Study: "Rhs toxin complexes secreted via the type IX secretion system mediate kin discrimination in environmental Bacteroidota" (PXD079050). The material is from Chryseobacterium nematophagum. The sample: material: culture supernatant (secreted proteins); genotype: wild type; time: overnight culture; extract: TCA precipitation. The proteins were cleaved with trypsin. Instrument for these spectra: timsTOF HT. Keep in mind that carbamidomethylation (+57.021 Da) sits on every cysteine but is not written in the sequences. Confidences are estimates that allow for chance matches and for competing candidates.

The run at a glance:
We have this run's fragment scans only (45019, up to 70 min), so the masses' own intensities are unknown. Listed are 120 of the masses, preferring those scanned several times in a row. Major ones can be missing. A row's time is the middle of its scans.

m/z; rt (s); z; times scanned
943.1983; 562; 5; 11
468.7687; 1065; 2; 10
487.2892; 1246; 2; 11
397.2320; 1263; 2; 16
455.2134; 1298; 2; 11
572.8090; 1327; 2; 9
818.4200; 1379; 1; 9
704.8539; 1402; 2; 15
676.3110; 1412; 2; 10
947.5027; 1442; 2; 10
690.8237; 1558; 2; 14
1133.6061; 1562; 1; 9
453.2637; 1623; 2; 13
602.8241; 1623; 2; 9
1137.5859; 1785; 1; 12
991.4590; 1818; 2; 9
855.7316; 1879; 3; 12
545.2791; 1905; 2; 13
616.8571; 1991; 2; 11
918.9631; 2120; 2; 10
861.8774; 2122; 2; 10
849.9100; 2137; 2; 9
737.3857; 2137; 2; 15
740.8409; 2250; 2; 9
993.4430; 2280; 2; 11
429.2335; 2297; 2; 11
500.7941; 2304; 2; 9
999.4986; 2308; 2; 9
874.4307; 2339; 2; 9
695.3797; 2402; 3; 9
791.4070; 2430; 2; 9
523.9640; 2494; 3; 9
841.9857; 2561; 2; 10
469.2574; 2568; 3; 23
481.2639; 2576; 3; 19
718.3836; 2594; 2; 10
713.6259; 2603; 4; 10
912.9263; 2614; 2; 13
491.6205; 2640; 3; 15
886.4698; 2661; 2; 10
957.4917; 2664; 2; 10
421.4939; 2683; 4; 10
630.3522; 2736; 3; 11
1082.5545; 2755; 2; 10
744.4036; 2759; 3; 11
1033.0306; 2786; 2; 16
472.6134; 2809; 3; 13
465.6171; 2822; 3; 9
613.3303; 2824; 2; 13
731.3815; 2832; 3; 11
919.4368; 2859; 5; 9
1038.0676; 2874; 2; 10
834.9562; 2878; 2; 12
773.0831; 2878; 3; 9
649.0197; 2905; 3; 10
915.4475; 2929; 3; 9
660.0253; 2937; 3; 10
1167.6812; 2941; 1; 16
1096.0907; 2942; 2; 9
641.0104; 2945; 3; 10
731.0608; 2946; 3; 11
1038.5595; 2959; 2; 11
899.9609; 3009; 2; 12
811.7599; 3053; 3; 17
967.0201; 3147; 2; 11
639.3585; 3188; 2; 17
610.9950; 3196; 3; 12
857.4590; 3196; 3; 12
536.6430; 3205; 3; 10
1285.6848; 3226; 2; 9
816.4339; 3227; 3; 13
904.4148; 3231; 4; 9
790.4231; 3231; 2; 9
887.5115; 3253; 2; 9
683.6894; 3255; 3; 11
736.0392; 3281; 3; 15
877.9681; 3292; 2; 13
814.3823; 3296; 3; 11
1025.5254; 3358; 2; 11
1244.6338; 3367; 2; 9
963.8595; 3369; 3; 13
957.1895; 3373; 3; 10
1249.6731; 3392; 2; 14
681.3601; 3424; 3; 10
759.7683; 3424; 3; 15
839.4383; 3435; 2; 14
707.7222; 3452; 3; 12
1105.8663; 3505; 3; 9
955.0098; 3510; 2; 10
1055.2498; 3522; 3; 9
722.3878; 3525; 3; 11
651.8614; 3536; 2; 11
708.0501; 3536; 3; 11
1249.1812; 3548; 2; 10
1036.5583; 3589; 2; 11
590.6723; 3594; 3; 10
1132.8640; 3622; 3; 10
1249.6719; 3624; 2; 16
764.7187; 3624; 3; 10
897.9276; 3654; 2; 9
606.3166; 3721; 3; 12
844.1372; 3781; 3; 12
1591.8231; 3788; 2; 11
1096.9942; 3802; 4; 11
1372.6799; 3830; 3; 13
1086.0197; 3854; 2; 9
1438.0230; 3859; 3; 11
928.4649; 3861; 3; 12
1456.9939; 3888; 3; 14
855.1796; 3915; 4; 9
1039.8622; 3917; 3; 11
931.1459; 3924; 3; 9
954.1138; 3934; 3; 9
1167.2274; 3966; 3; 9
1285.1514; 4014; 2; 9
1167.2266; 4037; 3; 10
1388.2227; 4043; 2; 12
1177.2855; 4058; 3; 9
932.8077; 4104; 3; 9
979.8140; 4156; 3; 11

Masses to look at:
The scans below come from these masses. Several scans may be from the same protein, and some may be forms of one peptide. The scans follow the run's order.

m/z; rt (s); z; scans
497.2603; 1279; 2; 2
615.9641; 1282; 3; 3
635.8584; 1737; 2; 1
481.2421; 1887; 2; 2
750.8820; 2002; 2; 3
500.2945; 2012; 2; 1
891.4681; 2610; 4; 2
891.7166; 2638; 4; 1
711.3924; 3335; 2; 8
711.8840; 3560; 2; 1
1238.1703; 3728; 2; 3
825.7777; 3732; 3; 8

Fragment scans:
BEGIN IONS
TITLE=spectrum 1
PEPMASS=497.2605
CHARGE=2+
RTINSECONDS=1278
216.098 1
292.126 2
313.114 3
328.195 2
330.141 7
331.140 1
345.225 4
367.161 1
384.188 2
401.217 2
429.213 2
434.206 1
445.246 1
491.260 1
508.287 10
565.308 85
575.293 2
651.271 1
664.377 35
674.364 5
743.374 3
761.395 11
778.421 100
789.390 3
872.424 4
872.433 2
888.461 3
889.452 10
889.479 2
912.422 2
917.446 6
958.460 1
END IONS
Interpretation: SQNVGYAVR - high
Fragment ions: y7 778.421, y5 565.308, y6 664.377, y7-NH3 761.395, y4 508.287, y8-NH3 889.452, b3 330.141, y3 345.225, b3-NH3 313.114, b4 429.213, a4 401.217, y3-NH3 328.195, b2 216.098, y4-NH3 491.260, int(NVGY) 434.206

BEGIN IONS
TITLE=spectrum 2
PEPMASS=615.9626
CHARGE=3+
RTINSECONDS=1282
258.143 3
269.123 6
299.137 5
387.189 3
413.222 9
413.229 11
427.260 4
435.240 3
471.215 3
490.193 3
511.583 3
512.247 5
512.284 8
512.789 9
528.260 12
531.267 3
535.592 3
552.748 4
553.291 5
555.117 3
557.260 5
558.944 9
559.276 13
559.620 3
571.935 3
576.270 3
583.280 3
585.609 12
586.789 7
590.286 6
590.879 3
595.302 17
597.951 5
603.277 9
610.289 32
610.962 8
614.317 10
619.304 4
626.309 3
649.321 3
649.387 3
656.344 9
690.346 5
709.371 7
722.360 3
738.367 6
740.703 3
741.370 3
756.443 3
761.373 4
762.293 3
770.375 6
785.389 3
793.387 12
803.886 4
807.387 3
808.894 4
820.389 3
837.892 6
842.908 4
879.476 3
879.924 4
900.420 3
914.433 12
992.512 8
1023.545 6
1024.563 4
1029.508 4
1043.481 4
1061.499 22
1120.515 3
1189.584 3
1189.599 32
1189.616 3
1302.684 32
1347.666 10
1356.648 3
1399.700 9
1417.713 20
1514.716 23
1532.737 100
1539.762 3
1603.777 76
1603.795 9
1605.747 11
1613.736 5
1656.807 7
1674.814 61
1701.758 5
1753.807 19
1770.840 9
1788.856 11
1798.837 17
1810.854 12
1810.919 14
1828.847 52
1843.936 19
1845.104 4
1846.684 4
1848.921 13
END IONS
Interpretation: GNAADDIKFEEKDHTR - high
Fragment ions: y12 1532.737, y13 1603.777, y14 1674.814, y9 1189.599, y10 1302.684, parent-NH3^3+ 610.289, y12-H2O 1514.716, b10 1061.499, y11 1417.713, y9^2+ 595.302, y14^3+ isotope 559.276, y7 914.433, y13-H2O^2+ 793.387, y4 528.260, y3 413.229, y15 1788.856, y15-H2O 1770.840, y14^3+ 558.944, y5 656.344, y11-H2O 1399.700, y11^2+ 709.371, y14-H2O 1656.807, y9-NH3^2+ 586.789, b10-H2O 1043.481, b8 785.389, int(EEK) 387.189

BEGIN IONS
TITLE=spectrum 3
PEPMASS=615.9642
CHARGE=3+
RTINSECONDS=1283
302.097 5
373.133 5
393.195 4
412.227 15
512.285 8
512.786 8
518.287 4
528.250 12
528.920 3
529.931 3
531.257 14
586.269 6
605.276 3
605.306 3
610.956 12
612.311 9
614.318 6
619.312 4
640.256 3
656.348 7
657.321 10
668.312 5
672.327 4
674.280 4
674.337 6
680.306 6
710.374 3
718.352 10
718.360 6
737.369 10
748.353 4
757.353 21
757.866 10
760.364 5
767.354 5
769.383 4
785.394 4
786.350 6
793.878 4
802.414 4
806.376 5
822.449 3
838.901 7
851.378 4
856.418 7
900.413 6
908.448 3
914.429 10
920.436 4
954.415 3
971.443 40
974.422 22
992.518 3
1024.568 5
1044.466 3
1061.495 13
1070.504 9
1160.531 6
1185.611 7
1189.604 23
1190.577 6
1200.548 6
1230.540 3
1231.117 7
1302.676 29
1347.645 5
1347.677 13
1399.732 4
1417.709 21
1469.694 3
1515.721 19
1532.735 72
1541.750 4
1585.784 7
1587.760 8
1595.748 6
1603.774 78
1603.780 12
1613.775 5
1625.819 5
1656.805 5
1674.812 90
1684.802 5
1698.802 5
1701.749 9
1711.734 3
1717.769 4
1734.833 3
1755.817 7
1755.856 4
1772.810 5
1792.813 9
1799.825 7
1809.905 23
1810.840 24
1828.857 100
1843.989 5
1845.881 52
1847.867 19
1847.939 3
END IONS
Same precursor as scan 2 and at about the same time. The peaks in common include scan 2's y5, y7, y9, y10, y11, y12, y13 and y14.
Interpretation: GNAADDIKFEEKDHTR - high
Fragment ions: y14 1674.812, y13 1603.774, y12 1532.735, parent 1845.881, y10 1302.676, y9 1189.604, y11 1417.709, y12-NH3 1515.721, b10^2+ 531.257, b10 1061.495, y4 528.250, y7 914.429, y12-H2O^2+ 757.866, y13-H2O 1585.784, y5 656.348, int(ADD) 302.097, y14-H2O 1656.805, int(AADD) 373.133, b8^2+ 393.195, b8 785.394, y13-NH3^2+ 793.878, b10-NH3 1044.466, b7-NH3 640.256

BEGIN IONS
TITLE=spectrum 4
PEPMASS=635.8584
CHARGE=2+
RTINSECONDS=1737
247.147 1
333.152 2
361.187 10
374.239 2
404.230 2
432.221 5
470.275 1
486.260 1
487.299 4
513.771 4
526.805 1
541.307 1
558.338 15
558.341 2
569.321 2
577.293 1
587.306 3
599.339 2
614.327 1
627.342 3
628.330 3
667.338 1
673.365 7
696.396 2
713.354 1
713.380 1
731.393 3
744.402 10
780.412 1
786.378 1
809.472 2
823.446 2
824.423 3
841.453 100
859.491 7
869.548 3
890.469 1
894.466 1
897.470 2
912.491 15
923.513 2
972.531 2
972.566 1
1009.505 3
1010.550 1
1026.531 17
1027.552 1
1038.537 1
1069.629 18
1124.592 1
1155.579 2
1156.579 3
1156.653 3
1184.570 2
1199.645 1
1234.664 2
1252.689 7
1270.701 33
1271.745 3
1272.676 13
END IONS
Interpretation: NSPIKEIDLNK - fairly high
Fragment ions: parent 1270.701, y9 1069.629, y7 859.491, y10 1156.653, parent-NH3^2+ 627.342, y6 731.393, y3 374.239, b8 897.470, b10 1124.592, y8 972.566, y9-NH3^2+ 526.805, y6-H2O 713.380, b9 1010.550

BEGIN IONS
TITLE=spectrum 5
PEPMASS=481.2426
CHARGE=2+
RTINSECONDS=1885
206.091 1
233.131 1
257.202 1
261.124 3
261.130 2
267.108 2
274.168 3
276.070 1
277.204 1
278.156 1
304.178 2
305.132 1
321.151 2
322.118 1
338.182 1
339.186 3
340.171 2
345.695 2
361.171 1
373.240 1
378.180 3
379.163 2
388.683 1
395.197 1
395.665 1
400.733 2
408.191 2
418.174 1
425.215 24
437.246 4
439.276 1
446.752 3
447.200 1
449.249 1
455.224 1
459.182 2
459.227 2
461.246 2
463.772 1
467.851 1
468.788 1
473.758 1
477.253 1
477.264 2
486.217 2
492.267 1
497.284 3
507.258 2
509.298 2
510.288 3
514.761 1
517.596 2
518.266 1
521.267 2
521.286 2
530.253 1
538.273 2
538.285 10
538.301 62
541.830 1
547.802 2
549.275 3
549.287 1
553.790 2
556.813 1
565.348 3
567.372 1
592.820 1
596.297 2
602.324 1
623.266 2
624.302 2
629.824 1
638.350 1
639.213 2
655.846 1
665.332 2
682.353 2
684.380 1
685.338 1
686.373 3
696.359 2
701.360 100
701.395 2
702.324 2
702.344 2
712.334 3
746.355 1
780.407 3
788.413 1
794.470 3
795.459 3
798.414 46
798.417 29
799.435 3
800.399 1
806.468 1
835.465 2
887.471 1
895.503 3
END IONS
Interpretation: YPYISYR - high
Fragment ions: y5 701.360, y4 538.301, y6 798.414, y3 425.215, b2 261.124, y6-H2O 780.407, y4-NH3 521.267, y3-NH3 408.191, b5 624.302, y2-NH3 321.151, a2 233.131, y2 338.182

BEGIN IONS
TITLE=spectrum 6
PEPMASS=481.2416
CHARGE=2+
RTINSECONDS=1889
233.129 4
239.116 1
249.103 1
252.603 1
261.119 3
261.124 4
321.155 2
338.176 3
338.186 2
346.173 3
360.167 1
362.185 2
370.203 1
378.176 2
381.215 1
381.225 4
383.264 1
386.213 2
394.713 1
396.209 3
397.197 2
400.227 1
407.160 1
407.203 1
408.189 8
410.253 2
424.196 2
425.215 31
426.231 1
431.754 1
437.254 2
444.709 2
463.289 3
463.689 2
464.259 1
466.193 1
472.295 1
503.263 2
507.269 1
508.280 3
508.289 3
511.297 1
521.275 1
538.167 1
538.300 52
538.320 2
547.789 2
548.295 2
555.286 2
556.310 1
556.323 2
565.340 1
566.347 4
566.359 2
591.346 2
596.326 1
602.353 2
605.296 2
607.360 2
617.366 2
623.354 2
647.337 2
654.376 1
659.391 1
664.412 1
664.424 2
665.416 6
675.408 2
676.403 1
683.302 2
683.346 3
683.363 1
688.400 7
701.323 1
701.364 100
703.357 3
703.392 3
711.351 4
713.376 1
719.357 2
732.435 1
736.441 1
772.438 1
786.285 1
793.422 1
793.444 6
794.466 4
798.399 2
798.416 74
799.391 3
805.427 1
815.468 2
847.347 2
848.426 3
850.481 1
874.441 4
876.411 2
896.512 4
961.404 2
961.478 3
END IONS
The same precursor as scan 5 and at about the same time. The peaks in common include that scan's b2, y2, y3, y4, y5 and y6.
Interpretation: YPYISYR - high
Fragment ions: y5 701.364, y6 798.416, y4 538.300, y3 425.215, y3-NH3 408.189, b2 261.124, a2 233.129, parent 961.478, y2-NH3 321.155, y2 338.186, y3-H2O 407.203, y4-NH3 521.275
Another precursor seems to contribute: KEHLVEATNTEVKVYR, 4+, precursor 479.76. Ions: y3 437.254, b4 508.289, b5 607.360, y5 664.412

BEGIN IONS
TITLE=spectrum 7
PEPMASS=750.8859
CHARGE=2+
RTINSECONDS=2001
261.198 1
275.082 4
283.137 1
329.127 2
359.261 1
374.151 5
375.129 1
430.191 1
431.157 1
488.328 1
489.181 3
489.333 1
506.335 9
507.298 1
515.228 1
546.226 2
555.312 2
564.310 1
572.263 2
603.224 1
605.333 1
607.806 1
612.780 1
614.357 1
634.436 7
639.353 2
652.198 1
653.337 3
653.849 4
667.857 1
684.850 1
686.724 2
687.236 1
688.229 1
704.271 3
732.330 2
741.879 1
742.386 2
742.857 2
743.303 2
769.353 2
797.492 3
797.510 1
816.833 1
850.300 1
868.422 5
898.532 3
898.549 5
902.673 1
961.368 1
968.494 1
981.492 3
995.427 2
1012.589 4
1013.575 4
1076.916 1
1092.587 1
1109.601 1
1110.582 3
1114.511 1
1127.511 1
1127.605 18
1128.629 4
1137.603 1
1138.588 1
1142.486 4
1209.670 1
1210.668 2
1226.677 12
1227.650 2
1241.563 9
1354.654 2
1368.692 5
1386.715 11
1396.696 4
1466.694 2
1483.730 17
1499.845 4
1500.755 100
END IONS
Interpretation: NCVDNTYKFVLK - high
Fragment ions: parent 1500.755, y9 1127.605, y10 1226.677, y11 1386.715, y4 506.335, b10 1241.563, y5 634.436, y11-H2O 1368.692, b3 374.151, b2 275.082, b9 1142.486, y8 1012.589, y6 797.492, y9-NH3 1110.582, b4 489.181, b6 704.271, y7 898.532, y9-H2O^2+ 555.312, b11 1354.654, b8 995.427, parent-H2O^2+ isotope 742.386, b10-NH3^2+ 612.780, y11-H2O^2+ 684.850, b7-NH3 850.300, b6-NH3 687.236, int(VDNT) 430.191, y10-NH3 1209.670, y10-NH3^2+ 605.333, parent-H2O^2+ 741.879, b5 603.224, y9-H2O 1109.601, y3 359.261, y9^2+ 564.310, y4-H2O 488.328

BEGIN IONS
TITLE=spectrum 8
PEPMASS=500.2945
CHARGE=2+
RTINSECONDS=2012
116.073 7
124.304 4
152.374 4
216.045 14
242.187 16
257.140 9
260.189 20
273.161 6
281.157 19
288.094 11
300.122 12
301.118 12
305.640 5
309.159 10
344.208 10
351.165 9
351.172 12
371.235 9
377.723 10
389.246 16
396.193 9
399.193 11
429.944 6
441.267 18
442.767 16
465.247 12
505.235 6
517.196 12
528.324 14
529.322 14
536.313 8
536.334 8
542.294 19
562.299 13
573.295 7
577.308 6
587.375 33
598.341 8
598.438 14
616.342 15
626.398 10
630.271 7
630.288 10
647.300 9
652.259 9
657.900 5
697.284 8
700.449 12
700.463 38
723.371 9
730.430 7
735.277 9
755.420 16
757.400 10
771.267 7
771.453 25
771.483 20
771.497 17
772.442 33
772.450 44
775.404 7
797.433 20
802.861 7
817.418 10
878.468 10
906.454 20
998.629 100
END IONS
Interpretation: NNALVVEIK - fairly high
Fragment ions: y6 700.463, y5 587.375, y7 771.497, y2-H2O 242.187, y3 389.246, b4-NH3 396.193, b7-NH3 723.371, y3-H2O 371.235

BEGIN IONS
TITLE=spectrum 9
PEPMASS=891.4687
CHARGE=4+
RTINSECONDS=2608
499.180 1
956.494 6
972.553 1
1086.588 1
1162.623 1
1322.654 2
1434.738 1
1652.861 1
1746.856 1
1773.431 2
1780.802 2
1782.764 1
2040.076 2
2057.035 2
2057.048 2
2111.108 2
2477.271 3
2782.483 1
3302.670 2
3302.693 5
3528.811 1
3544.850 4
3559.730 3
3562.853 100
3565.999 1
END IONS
Interpretation: LFDNYKDIQTTIAKPAEDKDGINGGGAAILNATK - low
Fragment ions: parent 3562.853, y20^2+ 956.494, y32 3302.693, b22 2477.271, y22 2111.108, y21 2040.076, y12 1086.588, y28 2782.483, y11 972.553, b12-H2O 1434.738

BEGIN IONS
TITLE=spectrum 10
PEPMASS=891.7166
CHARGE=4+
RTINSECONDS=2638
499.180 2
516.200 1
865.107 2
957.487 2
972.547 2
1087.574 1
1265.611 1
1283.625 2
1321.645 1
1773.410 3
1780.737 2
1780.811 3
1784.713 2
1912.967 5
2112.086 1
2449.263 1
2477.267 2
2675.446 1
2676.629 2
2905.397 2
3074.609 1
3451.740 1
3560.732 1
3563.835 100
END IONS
Interpretation: LFDNYKDIQTTIAKPAEDKDGIN[+0.9840]GGGAAILNATK - low
Fragment ions: parent 3563.835, y20 1912.967, y11 972.547, b28 2905.397, b22 2477.267, a22 2449.263, y12 1087.574, b11-H2O 1321.645, y30 3074.609, y22 2112.086

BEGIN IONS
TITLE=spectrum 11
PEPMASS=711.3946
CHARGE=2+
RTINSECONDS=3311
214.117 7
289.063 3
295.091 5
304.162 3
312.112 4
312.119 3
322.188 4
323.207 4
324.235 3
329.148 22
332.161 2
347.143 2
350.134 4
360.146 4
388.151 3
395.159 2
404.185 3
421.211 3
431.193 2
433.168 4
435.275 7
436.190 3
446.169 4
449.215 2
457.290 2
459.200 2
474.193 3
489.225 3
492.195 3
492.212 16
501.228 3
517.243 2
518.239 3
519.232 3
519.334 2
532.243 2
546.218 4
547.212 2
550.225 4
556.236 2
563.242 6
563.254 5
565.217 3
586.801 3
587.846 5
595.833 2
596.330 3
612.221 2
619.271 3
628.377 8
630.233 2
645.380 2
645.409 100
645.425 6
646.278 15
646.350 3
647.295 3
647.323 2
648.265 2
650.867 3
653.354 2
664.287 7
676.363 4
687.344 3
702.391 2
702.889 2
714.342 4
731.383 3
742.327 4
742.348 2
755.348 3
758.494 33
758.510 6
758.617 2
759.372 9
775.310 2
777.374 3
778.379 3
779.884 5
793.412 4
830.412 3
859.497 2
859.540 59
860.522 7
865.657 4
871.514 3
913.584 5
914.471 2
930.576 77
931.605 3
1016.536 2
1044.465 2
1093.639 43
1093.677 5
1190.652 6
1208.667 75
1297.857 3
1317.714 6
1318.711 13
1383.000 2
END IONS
Interpretation: NVDYATLPIIFR - high
Fragment ions: y5 645.409, y8 930.576, y10 1208.667, y7 859.540, y9 1093.639, y6 758.494, b3 329.148, b4 492.212, b6-H2O 646.278, b7-H2O 759.372, y5-NH3 628.377, y3 435.275, b6 664.287, b2 214.117, y10-H2O 1190.652, b5 563.242, int(DYA) 350.134, b5-NH3 546.218, y2 322.188, y10-NH3^2+ 596.330, b3-NH3 312.119, b7 777.374, b4-H2O 474.193, y10-H2O^2+ 595.833, parent-NH3^2+ 702.889, parent-H2O^2+ 702.391

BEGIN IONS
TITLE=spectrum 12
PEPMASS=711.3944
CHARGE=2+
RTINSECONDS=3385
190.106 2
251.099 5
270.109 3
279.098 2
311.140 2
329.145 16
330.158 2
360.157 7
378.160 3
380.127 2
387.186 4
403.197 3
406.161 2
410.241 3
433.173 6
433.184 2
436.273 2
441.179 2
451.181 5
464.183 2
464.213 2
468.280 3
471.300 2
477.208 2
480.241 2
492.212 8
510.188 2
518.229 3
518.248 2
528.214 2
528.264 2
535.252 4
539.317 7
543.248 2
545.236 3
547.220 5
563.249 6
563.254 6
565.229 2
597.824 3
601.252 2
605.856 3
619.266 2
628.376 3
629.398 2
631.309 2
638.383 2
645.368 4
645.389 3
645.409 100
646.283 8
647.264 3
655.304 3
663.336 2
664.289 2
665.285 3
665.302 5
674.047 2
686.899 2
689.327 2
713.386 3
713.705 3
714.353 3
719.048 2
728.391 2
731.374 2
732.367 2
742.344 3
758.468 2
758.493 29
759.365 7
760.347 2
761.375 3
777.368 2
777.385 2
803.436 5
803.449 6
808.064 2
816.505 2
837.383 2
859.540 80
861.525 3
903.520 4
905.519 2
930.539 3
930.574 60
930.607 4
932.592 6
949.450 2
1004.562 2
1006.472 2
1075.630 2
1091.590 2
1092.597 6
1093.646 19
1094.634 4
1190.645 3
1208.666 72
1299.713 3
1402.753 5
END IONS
The same precursor as scan 11. Shared peaks include that scan's b6, b7, y5, y6, y7, y8, y9 and y10.
Interpretation: NVDYATLPIIFR - high
Fragment ions: y5 645.409, y7 859.540, y10 1208.666, y8 930.574, y6 758.493, y9 1093.646, b3 329.145, b6-H2O 646.283, b4 492.212, b7-H2O 759.365, b5 563.249, int(DYAT) 451.181, a5 535.252, y11-H2O^2+ 645.368, b6-NH3 647.264, b5-H2O 545.236, y5-NH3 628.376, y10-H2O 1190.645, int(PIIF) 471.300, b7 777.385, a4 464.213, b6 664.289, y9-H2O 1075.630, int(DY) 279.098, b7-NH3 760.347, b3-H2O 311.140

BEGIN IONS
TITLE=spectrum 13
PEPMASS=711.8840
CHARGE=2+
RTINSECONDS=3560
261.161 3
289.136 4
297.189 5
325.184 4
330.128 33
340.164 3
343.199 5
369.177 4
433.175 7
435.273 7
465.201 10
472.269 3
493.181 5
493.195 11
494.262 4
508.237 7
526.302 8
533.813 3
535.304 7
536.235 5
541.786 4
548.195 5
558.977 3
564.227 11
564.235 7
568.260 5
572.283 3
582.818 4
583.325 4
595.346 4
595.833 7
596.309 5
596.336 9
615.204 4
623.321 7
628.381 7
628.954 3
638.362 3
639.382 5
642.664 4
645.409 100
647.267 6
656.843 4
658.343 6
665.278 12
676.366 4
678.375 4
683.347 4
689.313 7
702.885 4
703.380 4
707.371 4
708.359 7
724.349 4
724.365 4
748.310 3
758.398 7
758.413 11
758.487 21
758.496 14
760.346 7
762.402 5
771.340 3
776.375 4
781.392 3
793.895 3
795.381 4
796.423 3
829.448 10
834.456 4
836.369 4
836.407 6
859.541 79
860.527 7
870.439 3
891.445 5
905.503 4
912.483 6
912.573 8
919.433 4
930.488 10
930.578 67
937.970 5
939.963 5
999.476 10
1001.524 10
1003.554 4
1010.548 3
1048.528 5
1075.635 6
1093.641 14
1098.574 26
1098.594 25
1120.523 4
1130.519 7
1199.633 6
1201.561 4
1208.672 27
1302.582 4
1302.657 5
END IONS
Against scan 11, the neutral mass is about 0.98 Da heavier. Shared peaks include scan 11's y3, y5, y6, y7, y8, y9 and y10. Moved by the same mass: that scan's b3 to 330.128, b4 to 493.195, b5 to 564.227, b6 to 665.278.
Interpretation: N[+0.9840]VDYATLPIIFR - high
Fragment ions: y5 645.409, y7 859.541, y8 930.578, b3 330.128, y10 1208.672, y9 1093.641, y6 758.496, b6 665.278, b4 493.195, b5 564.227, a4 465.201, y10-H2O^2+ isotope 596.336, y8-H2O 912.573, y3 435.273, y10-H2O^2+ 595.833, b7-H2O 760.346, y5-NH3 628.381, y9-H2O 1075.635, b6-H2O 647.267, a5 536.235, parent-NH3^2+ 703.380, parent-H2O^2+ 702.885, int(IF) 261.161

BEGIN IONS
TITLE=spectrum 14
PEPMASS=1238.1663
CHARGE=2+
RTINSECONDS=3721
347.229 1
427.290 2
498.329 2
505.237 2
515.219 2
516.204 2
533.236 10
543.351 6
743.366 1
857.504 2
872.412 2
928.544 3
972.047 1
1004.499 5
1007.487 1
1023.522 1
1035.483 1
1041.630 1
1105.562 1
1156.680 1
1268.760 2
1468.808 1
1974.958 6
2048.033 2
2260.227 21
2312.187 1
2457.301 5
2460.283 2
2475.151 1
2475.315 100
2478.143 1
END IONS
Interpretation: TNPGYPIEYTAINIASNLPVTVK - high
Fragment ions: parent 2475.315, y21 2260.227, b5 533.236, y5 543.351, y9 928.544, y8 857.504, a5 505.237, b8 872.412, b5-NH3 516.204, b5-H2O 515.219, y12 1268.760, a9 1007.487, y3 347.229, b9 1035.483, b22-NH3 2312.187, y10 1041.630, y18^2+ 972.047, b7 743.366

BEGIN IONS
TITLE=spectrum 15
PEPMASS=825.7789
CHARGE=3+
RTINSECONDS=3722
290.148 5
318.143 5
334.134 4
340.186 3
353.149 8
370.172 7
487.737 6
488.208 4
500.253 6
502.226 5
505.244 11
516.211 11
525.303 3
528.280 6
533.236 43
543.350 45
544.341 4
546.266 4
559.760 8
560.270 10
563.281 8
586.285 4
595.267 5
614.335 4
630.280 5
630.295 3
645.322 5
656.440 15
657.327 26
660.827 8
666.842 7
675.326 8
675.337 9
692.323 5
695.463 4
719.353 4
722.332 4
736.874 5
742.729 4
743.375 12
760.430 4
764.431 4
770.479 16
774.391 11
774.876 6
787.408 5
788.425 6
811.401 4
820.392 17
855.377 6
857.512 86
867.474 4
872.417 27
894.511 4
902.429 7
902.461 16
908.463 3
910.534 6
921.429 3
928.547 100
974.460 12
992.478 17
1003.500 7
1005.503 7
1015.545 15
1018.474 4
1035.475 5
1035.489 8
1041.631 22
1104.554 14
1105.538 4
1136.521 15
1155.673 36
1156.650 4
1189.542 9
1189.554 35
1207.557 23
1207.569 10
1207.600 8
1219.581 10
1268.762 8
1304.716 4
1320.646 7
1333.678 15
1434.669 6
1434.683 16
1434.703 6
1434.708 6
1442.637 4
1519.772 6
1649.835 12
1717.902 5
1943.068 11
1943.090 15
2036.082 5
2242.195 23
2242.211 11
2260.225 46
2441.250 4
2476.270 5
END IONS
Same neutral mass as scan 14, at another charge and at about the same time. Recurring here: that scan's b8, b9, y5, y8, y9, y10, y12 and y21.
Interpretation: TNPGYPIEYTAINIASNLPVTVK - high
Fragment ions: y9 928.547, y8 857.512, y21 2260.225, y5 543.350, b5 533.236, y11 1155.673, b11-H2O 1189.554, b8 872.417, int(PGYPIE) 657.327, y10 1041.631, y7 770.479, b13 1434.683, y6 656.440, y18 1943.090, b10 1136.521, b7 743.375, a5 505.244, y21-H2O 2242.211, b5-NH3 516.211, b11 1207.569, int(PIEYTA) 675.337, y12 1268.762, b4-NH3 353.149, b12 1320.646, b4 370.172, int(PGYPI) 528.280, y9-H2O 910.534, int(PGY) 318.143, b9 1035.475, int(PIE) 340.186, b6 630.295

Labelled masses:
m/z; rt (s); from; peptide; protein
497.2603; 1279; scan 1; SQNVGYAVR; Thiol-activated cytolysin (A0A3M7L8Z7)
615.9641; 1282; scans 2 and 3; GNAADDIKFEEKDHTR; Thiol-activated cytolysin (A0A3M7L8Z7)
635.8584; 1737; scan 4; NSPIKEIDLNK; Thiol-activated cytolysin (A0A3M7L8Z7)
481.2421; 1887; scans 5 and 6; YPYISYR; Thiol-activated cytolysin (A0A3M7L8Z7)
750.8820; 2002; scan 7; NCVDNTYKFVLK; Thiol-activated cytolysin (A0A3M7L8Z7)
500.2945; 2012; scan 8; NNALVVEIK; Thiol-activated cytolysin (A0A3M7L8Z7)
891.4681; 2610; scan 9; LFDNYKDIQTTIAKPAEDKDGINGGGAAILNATK (uncertain); Thiol-activated cytolysin (A0A3M7L8Z7), if the peptide is right
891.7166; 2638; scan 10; LFDNYKDIQTTIAKPAEDKDGIN[+0.9840]GGGAAILNATK (uncertain); Thiol-activated cytolysin (A0A3M7L8Z7), if the peptide is right
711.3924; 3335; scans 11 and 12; NVDYATLPIIFR; Thiol-activated cytolysin (A0A3M7L8Z7)
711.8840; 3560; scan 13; N[+0.9840]VDYATLPIIFR; Thiol-activated cytolysin (A0A3M7L8Z7)
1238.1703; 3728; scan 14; TNPGYPIEYTAINIASNLPVTVK; Thiol-activated cytolysin (A0A3M7L8Z7)
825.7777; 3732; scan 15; TNPGYPIEYTAINIASNLPVTVK; Thiol-activated cytolysin (A0A3M7L8Z7)

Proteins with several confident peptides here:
- Scans 1, 2, 3, 4, 5, 6, 7, 8, 11, 12, 13, 14 and 15: 8 peptides of Thiol-activated cytolysin (D1631_06400, A0A3M7L8Z7). These scans cover residues 355-377, 386-409, 442-468, 472-487 and 527-535 of its 537 residues. Scans 9 and 10 may belong here too.